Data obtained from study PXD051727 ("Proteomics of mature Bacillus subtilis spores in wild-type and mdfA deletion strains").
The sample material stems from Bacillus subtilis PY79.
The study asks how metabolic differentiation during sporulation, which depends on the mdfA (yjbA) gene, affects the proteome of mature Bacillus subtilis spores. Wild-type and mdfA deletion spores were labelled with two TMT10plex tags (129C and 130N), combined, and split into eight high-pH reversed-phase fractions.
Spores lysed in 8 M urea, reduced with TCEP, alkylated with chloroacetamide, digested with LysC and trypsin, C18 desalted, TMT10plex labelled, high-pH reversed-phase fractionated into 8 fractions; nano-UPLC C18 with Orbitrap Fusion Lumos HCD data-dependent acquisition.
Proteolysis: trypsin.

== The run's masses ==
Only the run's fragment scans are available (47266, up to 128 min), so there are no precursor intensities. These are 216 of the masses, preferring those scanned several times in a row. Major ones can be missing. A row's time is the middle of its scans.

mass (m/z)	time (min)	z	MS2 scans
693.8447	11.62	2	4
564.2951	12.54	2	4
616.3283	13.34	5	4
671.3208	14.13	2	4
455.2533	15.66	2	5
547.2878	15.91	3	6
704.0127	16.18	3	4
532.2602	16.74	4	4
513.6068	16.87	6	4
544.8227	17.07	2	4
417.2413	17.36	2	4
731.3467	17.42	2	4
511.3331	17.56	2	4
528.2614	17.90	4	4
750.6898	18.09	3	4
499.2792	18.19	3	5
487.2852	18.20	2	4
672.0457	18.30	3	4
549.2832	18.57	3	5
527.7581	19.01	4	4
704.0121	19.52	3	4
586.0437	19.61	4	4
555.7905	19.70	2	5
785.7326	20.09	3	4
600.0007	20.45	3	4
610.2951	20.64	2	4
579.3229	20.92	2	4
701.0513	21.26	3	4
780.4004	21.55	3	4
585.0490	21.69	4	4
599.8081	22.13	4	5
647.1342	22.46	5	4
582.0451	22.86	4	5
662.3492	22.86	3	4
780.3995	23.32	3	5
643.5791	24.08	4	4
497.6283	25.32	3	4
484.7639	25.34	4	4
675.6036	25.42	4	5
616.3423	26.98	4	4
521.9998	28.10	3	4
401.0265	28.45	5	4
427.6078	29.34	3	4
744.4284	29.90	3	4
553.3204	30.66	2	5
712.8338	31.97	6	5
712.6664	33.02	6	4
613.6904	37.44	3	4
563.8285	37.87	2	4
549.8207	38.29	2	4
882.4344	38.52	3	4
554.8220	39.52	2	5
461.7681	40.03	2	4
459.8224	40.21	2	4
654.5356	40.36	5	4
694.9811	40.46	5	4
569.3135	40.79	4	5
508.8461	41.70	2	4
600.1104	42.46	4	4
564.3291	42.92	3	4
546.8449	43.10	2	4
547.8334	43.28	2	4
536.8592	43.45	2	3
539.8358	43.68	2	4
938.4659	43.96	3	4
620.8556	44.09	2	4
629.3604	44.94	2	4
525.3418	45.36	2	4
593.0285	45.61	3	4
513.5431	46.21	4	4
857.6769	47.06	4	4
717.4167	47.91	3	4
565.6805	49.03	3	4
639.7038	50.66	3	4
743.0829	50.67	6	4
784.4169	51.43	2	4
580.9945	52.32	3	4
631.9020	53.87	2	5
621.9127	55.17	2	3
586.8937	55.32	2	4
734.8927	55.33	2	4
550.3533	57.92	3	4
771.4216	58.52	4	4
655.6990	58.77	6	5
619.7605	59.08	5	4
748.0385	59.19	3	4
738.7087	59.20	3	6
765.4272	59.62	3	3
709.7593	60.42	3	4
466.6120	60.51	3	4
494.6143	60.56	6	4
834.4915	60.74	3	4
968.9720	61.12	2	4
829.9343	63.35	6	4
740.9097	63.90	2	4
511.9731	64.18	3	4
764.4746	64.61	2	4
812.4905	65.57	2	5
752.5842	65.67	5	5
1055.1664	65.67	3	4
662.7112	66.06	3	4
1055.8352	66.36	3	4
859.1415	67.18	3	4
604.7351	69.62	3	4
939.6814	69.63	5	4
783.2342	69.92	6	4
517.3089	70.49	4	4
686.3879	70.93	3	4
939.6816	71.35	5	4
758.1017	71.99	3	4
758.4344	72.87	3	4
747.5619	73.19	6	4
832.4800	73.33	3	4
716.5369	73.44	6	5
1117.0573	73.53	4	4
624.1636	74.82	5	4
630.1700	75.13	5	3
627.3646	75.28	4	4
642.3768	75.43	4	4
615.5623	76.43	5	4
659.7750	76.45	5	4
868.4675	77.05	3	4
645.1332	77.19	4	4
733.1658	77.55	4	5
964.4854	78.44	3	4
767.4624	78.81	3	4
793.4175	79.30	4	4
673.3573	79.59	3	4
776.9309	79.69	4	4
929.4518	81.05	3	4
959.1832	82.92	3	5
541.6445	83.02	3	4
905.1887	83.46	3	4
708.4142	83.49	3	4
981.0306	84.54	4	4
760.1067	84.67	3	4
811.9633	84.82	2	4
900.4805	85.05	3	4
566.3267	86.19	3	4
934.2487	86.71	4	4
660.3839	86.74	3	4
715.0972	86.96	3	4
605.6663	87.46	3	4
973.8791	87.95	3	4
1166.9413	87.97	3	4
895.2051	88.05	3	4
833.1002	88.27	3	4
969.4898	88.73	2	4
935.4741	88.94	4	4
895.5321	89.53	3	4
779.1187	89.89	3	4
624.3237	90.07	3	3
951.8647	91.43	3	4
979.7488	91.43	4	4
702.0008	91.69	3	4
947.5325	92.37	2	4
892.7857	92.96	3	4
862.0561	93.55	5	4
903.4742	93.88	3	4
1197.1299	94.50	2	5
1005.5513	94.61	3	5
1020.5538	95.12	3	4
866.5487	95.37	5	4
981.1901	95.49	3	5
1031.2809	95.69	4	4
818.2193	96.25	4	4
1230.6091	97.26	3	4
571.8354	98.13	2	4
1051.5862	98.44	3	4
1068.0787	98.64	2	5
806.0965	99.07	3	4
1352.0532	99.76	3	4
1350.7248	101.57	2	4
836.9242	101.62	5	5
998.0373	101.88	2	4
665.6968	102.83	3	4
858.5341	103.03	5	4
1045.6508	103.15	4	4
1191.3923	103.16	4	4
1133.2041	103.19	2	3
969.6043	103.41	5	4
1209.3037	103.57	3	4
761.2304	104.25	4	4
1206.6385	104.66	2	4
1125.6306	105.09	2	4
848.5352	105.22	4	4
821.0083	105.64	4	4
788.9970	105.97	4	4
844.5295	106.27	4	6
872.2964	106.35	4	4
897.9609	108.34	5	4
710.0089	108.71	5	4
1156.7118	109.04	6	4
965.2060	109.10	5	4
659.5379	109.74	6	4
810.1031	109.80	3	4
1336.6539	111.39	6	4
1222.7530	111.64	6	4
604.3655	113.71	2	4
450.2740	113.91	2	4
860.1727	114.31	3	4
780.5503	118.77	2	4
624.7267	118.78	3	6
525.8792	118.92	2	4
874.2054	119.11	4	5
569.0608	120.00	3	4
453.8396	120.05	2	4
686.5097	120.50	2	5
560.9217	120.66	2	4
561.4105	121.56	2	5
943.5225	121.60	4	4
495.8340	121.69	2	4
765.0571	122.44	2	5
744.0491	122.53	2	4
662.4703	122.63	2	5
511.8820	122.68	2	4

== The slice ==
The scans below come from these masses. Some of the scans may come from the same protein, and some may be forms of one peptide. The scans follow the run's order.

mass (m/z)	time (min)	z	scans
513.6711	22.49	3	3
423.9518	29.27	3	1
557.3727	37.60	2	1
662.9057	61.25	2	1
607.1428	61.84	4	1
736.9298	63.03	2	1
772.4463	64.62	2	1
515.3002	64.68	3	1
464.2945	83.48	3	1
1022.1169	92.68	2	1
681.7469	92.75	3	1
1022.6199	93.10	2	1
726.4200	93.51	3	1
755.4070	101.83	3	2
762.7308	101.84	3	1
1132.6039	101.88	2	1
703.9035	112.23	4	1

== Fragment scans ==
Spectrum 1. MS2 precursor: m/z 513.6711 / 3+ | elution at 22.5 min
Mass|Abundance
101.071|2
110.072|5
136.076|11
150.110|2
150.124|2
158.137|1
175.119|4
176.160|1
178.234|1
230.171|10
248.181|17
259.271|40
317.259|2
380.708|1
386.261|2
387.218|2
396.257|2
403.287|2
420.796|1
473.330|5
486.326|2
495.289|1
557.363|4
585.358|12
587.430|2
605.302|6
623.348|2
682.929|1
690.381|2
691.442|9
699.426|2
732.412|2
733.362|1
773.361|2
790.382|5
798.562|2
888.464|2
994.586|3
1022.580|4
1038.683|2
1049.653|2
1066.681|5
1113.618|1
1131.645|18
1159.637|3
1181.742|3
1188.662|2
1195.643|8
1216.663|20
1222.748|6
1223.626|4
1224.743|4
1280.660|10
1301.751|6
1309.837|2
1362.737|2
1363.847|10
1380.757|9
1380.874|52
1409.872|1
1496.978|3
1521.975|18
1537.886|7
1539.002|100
Match: (tmt)-K(tmt)PRPEPK(tmt), moderate
Peak labels:
230.171: tag ion
420.796: b3^2+
473.330: y2
587.430: b1
699.426: y4
1038.683: a5
1049.653: b5-NH3
1066.681: b5
1539.002: p
Further peaks fit a co-eluting peptide: (tmt)-VGQAYGQGTNSAR, 3+, precursor 513.27. Ions: y1 175.119, b2 386.261, b4 585.358, y6 605.302, y7 733.362, y8 790.382

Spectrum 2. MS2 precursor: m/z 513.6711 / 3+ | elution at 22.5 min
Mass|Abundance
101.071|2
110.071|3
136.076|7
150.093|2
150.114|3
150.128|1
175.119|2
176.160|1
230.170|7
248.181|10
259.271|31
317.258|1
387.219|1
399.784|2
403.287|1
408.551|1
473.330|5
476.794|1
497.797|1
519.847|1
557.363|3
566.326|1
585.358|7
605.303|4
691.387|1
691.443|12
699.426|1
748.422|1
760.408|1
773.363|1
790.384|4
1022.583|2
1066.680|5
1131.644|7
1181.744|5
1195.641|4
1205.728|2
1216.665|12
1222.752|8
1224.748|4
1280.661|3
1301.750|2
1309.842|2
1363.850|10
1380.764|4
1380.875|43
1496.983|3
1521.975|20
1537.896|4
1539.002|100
Match: (tmt)-K(tmt)PRPEPK(tmt), strong
Peak labels:
230.170: tag ion
473.330: y2
476.794: y6^2+
699.426: y4
1066.680: b5
1539.002: p
Further peaks fit a co-eluting peptide: (tmt)-VGQAYGQGTNSAR, 3+, precursor 513.27. Ions: y1 175.119, b4 585.358, y6 605.303, b5 748.422, y8 790.384

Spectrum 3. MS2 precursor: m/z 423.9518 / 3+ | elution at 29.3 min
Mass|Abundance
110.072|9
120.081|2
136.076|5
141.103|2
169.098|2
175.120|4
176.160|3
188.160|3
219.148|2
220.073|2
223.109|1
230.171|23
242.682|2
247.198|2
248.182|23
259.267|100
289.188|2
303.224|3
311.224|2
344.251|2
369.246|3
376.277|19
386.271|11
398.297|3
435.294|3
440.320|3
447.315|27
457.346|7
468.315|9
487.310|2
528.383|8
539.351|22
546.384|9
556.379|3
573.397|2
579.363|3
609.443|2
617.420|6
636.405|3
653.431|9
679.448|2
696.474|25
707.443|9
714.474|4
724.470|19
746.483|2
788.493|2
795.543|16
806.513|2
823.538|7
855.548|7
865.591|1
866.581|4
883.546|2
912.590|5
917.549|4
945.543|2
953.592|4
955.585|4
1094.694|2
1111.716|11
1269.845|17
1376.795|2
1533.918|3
Match: (tmt)-RVAPAVAK(tmt), very strong
Peak labels:
230.171: tag ion
376.277: y1
386.271: b1
447.315: y2
457.346: a2
468.315: b2-NH3
528.383: a3
539.351: b3-NH3
546.384: y3
556.379: b3
617.420: y4
636.405: b4-NH3
653.431: b4
696.474: a5
707.443: b5-NH3
714.474: y5
724.470: b5
795.543: a6
806.513: b6-NH3
823.538: b6
1269.845: p

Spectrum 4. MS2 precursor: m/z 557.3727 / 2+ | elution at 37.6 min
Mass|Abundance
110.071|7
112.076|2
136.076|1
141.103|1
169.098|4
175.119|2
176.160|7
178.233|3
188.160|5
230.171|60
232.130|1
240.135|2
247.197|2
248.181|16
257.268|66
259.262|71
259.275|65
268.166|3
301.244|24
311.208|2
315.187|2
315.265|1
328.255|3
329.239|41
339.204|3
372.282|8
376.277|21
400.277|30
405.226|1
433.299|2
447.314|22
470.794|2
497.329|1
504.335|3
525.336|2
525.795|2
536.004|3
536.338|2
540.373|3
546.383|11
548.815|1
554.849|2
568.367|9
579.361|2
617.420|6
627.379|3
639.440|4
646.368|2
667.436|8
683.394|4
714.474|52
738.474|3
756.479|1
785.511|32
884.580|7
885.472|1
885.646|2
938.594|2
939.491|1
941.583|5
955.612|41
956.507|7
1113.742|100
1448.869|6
Relative to scan 3, the neutral mass is about 156.10 Da lighter. Recurring here: that scan's y1, y2, y3, y4 and y5. Moved by the same mass: that scan's b3 to 400.277 (b2 here), b4 to 497.329 (b3 here), b5 to 568.367 (b4 here), b6 to 667.436 (b5 here).
Match: (tmt)-VAPAVAK(tmt), very strong
Peak labels:
230.171: tag ion
240.135: int(APA)
268.166: int(PAV)
301.244: a1
329.239: b1
339.204: int(APAV)
372.282: a2
376.277: y1
400.277: b2
447.314: y2
497.329: b3
540.373: a4
546.383: y3
568.367: b4
617.420: y4
639.440: a5
667.436: b5
714.474: y5
738.474: b6
785.511: y6
1113.742: p

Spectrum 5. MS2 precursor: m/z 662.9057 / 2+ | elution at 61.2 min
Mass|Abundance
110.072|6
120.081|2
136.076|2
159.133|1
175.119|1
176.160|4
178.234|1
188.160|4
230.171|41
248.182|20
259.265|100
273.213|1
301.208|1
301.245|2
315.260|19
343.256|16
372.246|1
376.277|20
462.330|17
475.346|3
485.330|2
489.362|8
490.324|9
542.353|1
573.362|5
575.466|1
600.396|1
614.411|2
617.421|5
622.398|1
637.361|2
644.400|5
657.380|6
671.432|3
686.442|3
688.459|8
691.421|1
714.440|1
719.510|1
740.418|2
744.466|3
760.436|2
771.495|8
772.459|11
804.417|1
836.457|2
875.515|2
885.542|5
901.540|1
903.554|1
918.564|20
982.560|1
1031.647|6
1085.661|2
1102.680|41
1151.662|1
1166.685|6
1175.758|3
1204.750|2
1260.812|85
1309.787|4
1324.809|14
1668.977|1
Match: (tmt)-IFM(ox)AQIK(tmt), very strong
Peak labels:
120.081: imm F
230.171: tag ion
315.260: a1
343.256: b1
376.277: y1
462.330: a2
489.362: y2
490.324: b2
573.362: b3-CH4SO
600.396: y3-NH3
617.421: y3
637.361: b3
644.400: b4-CH4SO
671.432: y4-NH3
688.459: y4
771.495: y5-CH4SO
772.459: b5-CH4SO
836.457: b5
885.542: b6-CH4SO
918.564: y6-CH4SO
982.560: y6
1324.809: p

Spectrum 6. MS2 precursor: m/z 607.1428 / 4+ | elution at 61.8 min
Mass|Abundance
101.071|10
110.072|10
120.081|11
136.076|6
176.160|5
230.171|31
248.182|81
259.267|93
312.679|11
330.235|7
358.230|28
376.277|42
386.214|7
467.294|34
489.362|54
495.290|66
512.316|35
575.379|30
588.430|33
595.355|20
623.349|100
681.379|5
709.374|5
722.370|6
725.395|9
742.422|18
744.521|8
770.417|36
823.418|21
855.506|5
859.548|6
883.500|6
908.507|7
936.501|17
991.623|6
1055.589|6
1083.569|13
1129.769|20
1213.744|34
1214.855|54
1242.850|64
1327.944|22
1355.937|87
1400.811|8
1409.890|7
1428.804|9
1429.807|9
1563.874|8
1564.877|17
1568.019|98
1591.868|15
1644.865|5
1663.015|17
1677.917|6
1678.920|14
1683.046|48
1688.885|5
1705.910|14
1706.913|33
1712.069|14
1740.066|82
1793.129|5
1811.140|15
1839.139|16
Match: (tmt)-K(tmt)K(tmt)QGILPDNGVVLK(tmt), strong
Peak labels:
101.071: imm Q
230.171: tag ion
376.277: y1
489.362: y2
588.430: y3
744.521: y5
1129.769: b4
1214.855: a5
1242.850: b5
1327.944: a6
1355.937: b6
1568.019: b8
1839.139: y13

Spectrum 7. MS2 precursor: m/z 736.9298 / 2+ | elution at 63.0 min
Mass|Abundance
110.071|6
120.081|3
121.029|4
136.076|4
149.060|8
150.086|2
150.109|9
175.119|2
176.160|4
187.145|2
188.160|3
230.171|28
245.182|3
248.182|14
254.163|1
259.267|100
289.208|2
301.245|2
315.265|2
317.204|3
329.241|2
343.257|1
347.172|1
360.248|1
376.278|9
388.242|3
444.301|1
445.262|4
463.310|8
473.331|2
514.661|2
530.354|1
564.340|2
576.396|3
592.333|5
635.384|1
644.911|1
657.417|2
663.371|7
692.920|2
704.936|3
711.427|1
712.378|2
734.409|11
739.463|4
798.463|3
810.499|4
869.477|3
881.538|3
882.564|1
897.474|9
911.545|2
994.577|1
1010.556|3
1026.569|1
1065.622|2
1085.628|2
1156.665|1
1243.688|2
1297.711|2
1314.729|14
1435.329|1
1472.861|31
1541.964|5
Match: (tmt)-SAGFAAYISK(tmt), very strong
Peak labels:
120.081: imm F
136.076: imm Y
230.171: tag ion
289.208: a1
317.204: b1
347.172: int(AGFA)
360.248: a2
376.278: y1
388.242: b2
445.262: b3
463.310: y2
564.340: a4
576.396: y3
592.333: b4
663.371: b5
734.409: b6
739.463: y4
810.499: y5
869.477: a7
881.538: y6
897.474: b7
1010.556: b8
1085.628: y8
1156.665: y9
1472.861: p

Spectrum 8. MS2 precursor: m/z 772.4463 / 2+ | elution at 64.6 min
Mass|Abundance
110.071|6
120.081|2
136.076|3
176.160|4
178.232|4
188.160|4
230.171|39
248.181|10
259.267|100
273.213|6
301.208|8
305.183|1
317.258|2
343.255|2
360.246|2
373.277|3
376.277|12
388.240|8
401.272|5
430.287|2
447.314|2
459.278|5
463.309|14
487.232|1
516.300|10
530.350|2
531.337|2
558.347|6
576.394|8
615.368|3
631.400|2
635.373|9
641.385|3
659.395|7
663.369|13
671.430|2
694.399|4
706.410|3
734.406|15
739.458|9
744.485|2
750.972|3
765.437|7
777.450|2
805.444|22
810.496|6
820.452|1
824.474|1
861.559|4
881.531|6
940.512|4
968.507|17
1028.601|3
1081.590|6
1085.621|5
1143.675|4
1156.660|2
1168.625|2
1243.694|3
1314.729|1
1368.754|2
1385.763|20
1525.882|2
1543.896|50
Compared with scan 7, this peptide measures about 71.03 Da heavier. The peaks in common include that scan's y1, y2, y3, y4, y5, y6, y8 and y9. Shifted by that mass: scan 7's b1 to 388.240 (b2 here), b2 to 459.278 (b3 here), b3 to 516.300 (b4 here), b4 to 663.369 (b5 here), b5 to 734.406 (b6 here).
Match: (tmt)-ASAGFAAYISK(tmt), very strong
Peak labels:
120.081: imm F
136.076: imm Y
230.171: tag ion
273.213: a1
301.208: b1
360.246: a2
376.277: y1
388.240: b2
459.278: b3
463.309: y2
516.300: b4
576.394: y3
635.373: a5
663.369: b5
706.410: a6
734.406: b6
739.458: y4
777.450: a7
805.444: b7
810.496: y5
881.531: y6
940.512: a8
968.507: b8
1028.601: y7
1081.590: b9
1085.621: y8
1156.660: y9
1168.625: b10
1243.694: y10
1543.896: p

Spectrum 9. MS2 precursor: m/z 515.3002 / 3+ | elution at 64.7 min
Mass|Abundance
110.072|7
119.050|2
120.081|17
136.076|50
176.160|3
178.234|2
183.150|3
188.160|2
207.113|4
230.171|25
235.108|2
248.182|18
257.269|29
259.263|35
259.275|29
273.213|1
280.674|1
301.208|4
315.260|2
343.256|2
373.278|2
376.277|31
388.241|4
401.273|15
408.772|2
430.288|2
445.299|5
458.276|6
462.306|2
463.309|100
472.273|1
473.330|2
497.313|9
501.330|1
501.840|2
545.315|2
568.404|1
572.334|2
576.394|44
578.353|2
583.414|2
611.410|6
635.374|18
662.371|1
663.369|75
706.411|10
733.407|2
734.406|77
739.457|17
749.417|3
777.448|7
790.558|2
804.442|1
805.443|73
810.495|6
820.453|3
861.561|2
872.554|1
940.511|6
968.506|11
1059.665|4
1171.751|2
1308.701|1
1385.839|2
Same neutral mass as scan 8, at another charge and at about the same time. Recurring here: that scan's b6, b7, b8, y1, y2, y3, y4 and y5.
Match: (tmt)-ASAGFAAYISK(tmt), very strong
Peak labels:
120.081: imm F
136.076: imm Y
207.113: int(AY-CO)
230.171: tag ion
235.108: int(AY)
273.213: a1
301.208: b1
376.277: y1
388.241: b2
445.299: y2-H2O
463.309: y2
576.394: y3
635.374: a5
663.369: b5
706.411: a6
734.406: b6
739.457: y4
777.448: a7
805.443: b7
810.495: y5
940.511: a8
968.506: b8

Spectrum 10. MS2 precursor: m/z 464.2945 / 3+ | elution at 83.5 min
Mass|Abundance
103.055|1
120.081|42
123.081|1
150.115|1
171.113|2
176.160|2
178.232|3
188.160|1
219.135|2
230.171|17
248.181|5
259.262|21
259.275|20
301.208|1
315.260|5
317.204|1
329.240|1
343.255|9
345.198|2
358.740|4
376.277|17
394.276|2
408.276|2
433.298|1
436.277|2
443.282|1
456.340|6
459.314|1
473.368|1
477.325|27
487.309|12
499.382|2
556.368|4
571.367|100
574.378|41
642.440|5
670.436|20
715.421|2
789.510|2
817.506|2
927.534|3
Match: (tmt)-ILN(deam)VFPTK(tmt), very strong
Peak labels:
120.081: imm F
230.171: tag ion
315.260: a1
343.255: b1
376.277: y1
456.340: b2
459.314: y2-H2O
477.325: y2
556.368: y3-H2O
571.367: b3
574.378: y3
642.440: a4
670.436: b4
789.510: a5
817.506: b5

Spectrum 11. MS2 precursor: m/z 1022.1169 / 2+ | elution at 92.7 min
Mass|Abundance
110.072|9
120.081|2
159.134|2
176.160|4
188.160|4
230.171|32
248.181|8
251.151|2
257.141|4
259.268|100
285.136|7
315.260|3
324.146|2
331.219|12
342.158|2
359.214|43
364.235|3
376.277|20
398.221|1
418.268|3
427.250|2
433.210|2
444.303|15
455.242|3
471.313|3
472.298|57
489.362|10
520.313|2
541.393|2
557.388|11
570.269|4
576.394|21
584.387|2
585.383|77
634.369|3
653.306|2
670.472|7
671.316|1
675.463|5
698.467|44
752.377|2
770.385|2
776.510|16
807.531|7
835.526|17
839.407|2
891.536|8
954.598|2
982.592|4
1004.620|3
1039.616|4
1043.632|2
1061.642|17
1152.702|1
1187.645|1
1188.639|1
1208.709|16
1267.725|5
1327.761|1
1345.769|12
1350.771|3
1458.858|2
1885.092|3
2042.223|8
Match: (tmt)-EILIHFGIDTVSLK(tmt), very strong
Peak labels:
110.072: imm H
120.081: imm F
230.171: tag ion
251.151: int(IH)
257.141: int(HF-CO)
285.136: int(HF)
331.219: a1
342.158: int(HFG)
359.214: b1
364.235: int(LIH)
376.277: y1
398.221: int(IHF)
433.210: int(FGID)
444.303: a2
455.242: int(IHFG)
472.298: b2
489.362: y2
520.313: b7^2+
557.388: a3
576.394: y3
585.383: b3
634.369: b9^2+
670.472: a4
675.463: y4
698.467: b4
776.510: y5
807.531: a5
835.526: b5
891.536: y6
954.598: a6
982.592: b6
1004.620: y7
1039.616: b7
1043.632: y8-H2O
1061.642: y8
1152.702: b8
1208.709: y9
1267.725: b9
1327.761: y10-H2O
1345.769: y10
1350.771: b10-H2O
1458.858: y11

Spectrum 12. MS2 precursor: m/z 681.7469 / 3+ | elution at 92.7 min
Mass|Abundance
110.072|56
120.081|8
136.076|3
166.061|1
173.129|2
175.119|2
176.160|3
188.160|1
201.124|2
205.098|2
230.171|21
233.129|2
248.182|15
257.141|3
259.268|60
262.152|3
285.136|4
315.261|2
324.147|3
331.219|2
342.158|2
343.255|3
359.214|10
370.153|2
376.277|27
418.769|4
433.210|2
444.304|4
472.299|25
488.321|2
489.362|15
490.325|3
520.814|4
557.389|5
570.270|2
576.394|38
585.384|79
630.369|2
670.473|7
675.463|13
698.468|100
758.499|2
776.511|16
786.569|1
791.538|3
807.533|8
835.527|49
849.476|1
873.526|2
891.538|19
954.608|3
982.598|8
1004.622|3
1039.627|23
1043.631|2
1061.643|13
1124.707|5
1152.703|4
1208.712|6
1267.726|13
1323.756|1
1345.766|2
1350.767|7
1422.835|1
The same neutral mass as scan 11, at another charge and at about the same time. Recurring here: that scan's y3, y4, y5, y6, y7, y8, y9 and y10.
Match: (tmt)-EILIHFGIDTVSLK(tmt), very strong
Peak labels:
110.072: imm H
120.081: imm F
173.129: int(TV-CO)
201.124: int(TV)
205.098: int(FG)
230.171: tag ion
257.141: int(HF-CO)
285.136: int(HF)
331.219: a1
342.158: int(HFG)
359.214: b1
376.277: y1
433.210: int(FGID)
444.304: a2
472.299: b2
489.362: y2
557.389: a3
576.394: y3
585.384: b3
670.473: a4
675.463: y4
698.468: b4
758.499: y5-H2O
776.511: y5
807.533: a5
835.527: b5
873.526: y6-H2O
891.538: y6
954.608: a6
982.598: b6
1004.622: y7
1039.627: b7
1043.631: y8-H2O
1061.643: y8
1124.707: a8
1152.703: b8
1208.712: y9
1267.726: b9
1345.766: y10
1350.767: b10-H2O

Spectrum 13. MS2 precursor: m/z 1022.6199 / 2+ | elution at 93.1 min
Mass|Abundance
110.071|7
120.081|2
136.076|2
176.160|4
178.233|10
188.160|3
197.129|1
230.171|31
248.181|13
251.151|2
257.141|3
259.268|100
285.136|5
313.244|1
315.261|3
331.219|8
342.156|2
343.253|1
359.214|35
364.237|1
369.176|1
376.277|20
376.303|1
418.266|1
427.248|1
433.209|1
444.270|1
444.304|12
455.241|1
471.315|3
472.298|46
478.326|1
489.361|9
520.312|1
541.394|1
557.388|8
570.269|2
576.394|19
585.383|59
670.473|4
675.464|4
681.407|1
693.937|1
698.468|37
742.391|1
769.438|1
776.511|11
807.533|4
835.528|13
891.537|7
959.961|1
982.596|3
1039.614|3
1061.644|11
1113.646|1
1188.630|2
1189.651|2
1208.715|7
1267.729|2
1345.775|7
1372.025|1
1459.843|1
Match: (tmt)-EILIHFGIDTVSLK(tmt) via the M+1 peak, very strong
Peak labels:
110.071: imm H
120.081: imm F
230.171: tag ion
251.151: int(IH)
257.141: int(HF-CO)
285.136: int(HF)
331.219: a1
342.156: int(HFG)
359.214: b1
364.237: int(LIH)
376.277: y1
433.209: int(FGID)
444.304: a2
455.241: int(IHFG)
472.298: b2
489.361: y2
520.312: b7^2+
557.388: a3
576.394: y3
585.383: b3
670.473: a4
675.464: y4
698.468: b4
776.511: y5
807.533: a5
835.528: b5
891.537: y6
982.596: b6
1039.614: b7
1061.644: y8
1208.715: y9
1267.729: b9
1345.775: y10

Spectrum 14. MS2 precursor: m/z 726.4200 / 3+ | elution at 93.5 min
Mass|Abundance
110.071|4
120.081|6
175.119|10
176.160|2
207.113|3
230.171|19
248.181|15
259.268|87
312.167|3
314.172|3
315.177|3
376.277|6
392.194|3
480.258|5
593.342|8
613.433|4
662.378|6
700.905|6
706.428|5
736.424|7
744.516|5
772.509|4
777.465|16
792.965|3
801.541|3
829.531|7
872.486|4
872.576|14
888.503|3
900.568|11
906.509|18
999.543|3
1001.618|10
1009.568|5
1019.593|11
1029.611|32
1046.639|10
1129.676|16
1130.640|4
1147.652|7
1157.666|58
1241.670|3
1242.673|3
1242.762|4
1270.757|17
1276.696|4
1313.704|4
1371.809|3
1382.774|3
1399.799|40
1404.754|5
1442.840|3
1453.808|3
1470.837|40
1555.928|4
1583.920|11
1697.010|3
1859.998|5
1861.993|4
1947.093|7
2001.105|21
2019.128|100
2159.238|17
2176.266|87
Match: (tmt)-GK(tmt)QGAEQIEAILASFR via the M+1 peak, very strong
Peak labels:
120.081: imm F
175.119: y1
230.171: tag ion
314.172: int(IEA)
392.194: y3-NH3
480.258: y4
593.342: y5
706.428: y6
744.516: a3
772.509: b3
777.465: y7
801.541: a4
829.531: b4
872.576: a5
888.503: y8-H2O
900.568: b5
906.509: y8
1001.618: a6
1019.593: y9
1029.611: b6
1129.676: a7
1147.652: y10
1157.666: b7
1242.762: a8
1270.757: b8
1276.696: y11
1371.809: a9
1382.774: b9-NH3
1399.799: b9
1404.754: y13
1442.840: a10
1453.808: b10-NH3
1470.837: b10
1555.928: a11
1583.920: b11
1697.010: b12
2176.266: p

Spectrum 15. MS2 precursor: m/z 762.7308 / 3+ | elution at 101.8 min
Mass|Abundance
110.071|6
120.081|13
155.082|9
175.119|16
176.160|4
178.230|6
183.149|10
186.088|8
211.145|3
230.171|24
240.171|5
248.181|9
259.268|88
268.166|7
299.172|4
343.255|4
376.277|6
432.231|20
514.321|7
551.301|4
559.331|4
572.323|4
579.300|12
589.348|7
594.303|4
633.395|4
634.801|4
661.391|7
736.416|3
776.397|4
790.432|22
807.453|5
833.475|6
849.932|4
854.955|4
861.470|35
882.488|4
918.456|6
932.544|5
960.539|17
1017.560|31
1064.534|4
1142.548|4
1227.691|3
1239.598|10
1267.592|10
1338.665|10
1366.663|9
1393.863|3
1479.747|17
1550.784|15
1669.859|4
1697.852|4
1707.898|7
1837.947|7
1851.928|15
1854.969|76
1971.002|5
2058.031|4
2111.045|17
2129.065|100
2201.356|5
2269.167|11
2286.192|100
Match: not identified

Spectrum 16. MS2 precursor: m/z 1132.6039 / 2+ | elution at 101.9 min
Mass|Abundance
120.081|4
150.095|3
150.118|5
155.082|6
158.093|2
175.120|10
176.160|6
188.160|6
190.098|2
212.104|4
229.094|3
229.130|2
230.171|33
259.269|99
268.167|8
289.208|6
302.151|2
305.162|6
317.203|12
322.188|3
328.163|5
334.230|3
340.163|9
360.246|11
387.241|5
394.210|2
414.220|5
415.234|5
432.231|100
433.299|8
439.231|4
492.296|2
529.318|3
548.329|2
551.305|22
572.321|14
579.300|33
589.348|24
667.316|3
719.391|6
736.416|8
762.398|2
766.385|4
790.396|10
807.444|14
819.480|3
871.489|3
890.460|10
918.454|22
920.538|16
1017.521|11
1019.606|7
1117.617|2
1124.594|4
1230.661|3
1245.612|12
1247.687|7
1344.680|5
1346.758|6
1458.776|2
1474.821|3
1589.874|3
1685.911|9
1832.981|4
Match: (tmt)-SDFPNQVNNVLAFPGIFR, very strong
Peak labels:
120.081: imm F
155.082: int(PG)
158.093: y1-NH3
175.120: y1
212.104: int(PN)
229.094: int(NN)
230.171: tag ion
268.167: int(PGI)
289.208: a1
302.151: int(FPG)
305.162: y2-NH3
317.203: b1
322.188: y2
328.163: int(VNN)
340.163: int(PNQ)
414.220: b2-H2O
415.234: int(FPGI)
432.231: b2
439.231: int(PNQV)
492.296: y4
551.305: a3
572.321: y5-NH3
579.300: b3
589.348: y5
667.316: int(PNQVNN)
719.391: y6-NH3
736.416: y6
762.398: a5
790.396: b5
890.460: a6
918.454: b6
920.538: y8
1017.521: b7
1019.606: y9
1230.661: y11-NH3
1245.612: b9
1247.687: y11
1344.680: b10
1346.758: y12
1474.821: y13
1685.911: y15
1832.981: y16

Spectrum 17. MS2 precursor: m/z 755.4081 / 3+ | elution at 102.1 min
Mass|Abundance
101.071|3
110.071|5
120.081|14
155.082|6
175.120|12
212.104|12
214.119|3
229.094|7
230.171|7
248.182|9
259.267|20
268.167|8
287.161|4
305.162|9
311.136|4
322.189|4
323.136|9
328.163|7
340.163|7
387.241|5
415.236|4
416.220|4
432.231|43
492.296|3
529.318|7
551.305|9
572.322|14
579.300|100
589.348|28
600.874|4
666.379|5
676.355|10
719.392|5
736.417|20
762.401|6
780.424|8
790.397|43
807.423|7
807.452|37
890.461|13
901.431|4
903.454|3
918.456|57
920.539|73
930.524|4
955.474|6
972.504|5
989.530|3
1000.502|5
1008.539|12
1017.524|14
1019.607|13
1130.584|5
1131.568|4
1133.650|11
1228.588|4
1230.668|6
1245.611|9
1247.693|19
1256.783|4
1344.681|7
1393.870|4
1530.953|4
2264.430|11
Same neutral mass as scan 16, at another charge and at about the same time. Recurring here: scan 16's y1, y2, y4, y5, y6, y8, y9 and y11.
Match: (tmt)-SDFPNQVNNVLAFPGIFR, very strong
Peak labels:
101.071: imm Q
120.081: imm F
155.082: int(PG)
175.120: y1
212.104: int(PN)
214.119: int(VN)
229.094: int(NN)
230.171: tag ion
268.167: int(PGI)
305.162: y2-NH3
322.189: y2
328.163: int(VNN)
340.163: int(PNQ)
415.236: int(FPGI)
432.231: b2
492.296: y4
551.305: a3
572.322: y5-NH3
579.300: b3
589.348: y5
676.355: b4
719.392: y6-NH3
736.417: y6
762.401: a5
790.397: b5
807.452: y7
890.461: a6
901.431: b6-NH3
918.456: b6
920.539: y8
989.530: a7
1000.502: b7-NH3
1017.524: b7
1019.607: y9
1131.568: b8
1133.650: y10
1228.588: b9-NH3
1230.668: y11-NH3
1245.611: b9
1247.693: y11
1344.681: b10

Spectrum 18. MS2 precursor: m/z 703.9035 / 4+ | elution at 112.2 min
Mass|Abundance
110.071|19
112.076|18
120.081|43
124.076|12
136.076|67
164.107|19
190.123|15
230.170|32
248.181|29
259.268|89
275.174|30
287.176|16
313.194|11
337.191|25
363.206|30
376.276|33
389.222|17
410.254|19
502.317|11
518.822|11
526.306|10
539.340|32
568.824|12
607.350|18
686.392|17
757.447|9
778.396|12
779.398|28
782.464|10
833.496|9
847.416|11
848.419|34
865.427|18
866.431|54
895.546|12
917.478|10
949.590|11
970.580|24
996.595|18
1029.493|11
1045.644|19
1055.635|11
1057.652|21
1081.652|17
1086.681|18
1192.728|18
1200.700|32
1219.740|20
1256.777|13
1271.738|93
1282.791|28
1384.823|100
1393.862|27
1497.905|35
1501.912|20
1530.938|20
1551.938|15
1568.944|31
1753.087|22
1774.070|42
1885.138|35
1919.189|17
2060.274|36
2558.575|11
Match: (tmt)-DK(tmt)DAIQAALLAVEVC(cam)AFYK(tmt), strong
Peak labels:
120.081: imm F
136.076: imm Y
230.170: tag ion
376.276: y1
539.340: y2
757.447: y4
917.478: y5
1200.700: b7
1271.738: b8
1384.823: b9
1497.905: b10
1568.944: b11

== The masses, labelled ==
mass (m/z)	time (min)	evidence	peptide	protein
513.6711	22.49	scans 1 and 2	(tmt)-K(tmt)PRPEPK(tmt)	ptsG
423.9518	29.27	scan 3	(tmt)-RVAPAVAK(tmt)	ytsJ
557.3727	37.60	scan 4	(tmt)-VAPAVAK(tmt)	ytsJ
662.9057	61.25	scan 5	(tmt)-IFM(ox)AQIK(tmt)	ptsG
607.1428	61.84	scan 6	(tmt)-K(tmt)K(tmt)QGILPDNGVVLK(tmt)	pgcA
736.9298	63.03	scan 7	(tmt)-SAGFAAYISK(tmt)	pgcA
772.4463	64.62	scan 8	(tmt)-ASAGFAAYISK(tmt)	pgcA
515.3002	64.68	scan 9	(tmt)-ASAGFAAYISK(tmt)	pgcA
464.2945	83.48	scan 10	(tmt)-ILN(deam)VFPTK(tmt)	ptsG
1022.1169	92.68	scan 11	(tmt)-EILIHFGIDTVSLK(tmt)	ptsG
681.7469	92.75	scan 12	(tmt)-EILIHFGIDTVSLK(tmt)	ptsG
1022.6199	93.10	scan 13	(tmt)-EILIHFGIDTVSLK(tmt) via the M+1 peak	ptsG
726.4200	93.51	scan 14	(tmt)-GK(tmt)QGAEQIEAILASFR via the M+1 peak	pgcA
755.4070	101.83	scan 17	(tmt)-SDFPNQVNNVLAFPGIFR	ytsJ
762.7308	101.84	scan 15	no label	-
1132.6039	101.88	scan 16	(tmt)-SDFPNQVNNVLAFPGIFR	ytsJ
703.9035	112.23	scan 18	(tmt)-DK(tmt)DAIQAALLAVEVC(cam)AFYK(tmt)	pgcA

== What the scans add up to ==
- Scans 2, 5, 10, 11, 12 and 13: 4 peptides of PTS system glucose-specific EIICBA component (ptsG, P20166). These scans cover residues 267-273, 518-524, 597-604 and 616-629 of its 699 residues. Scan 1 may belong here too.
- Scans 3, 4, 16 and 17: 3 peptides of Bifunctional malic/malolactic enzyme (ytsJ, O34962). These scans cover residues 309-326 and 370-377 of its 410 residues.
- Scans 6, 7, 8, 9, 14 and 18: 5 peptides of Phosphoglucomutase (pgcA, P18159). These scans cover residues 68-78, 341-354, 416-434 and 465-480 of its 581 residues.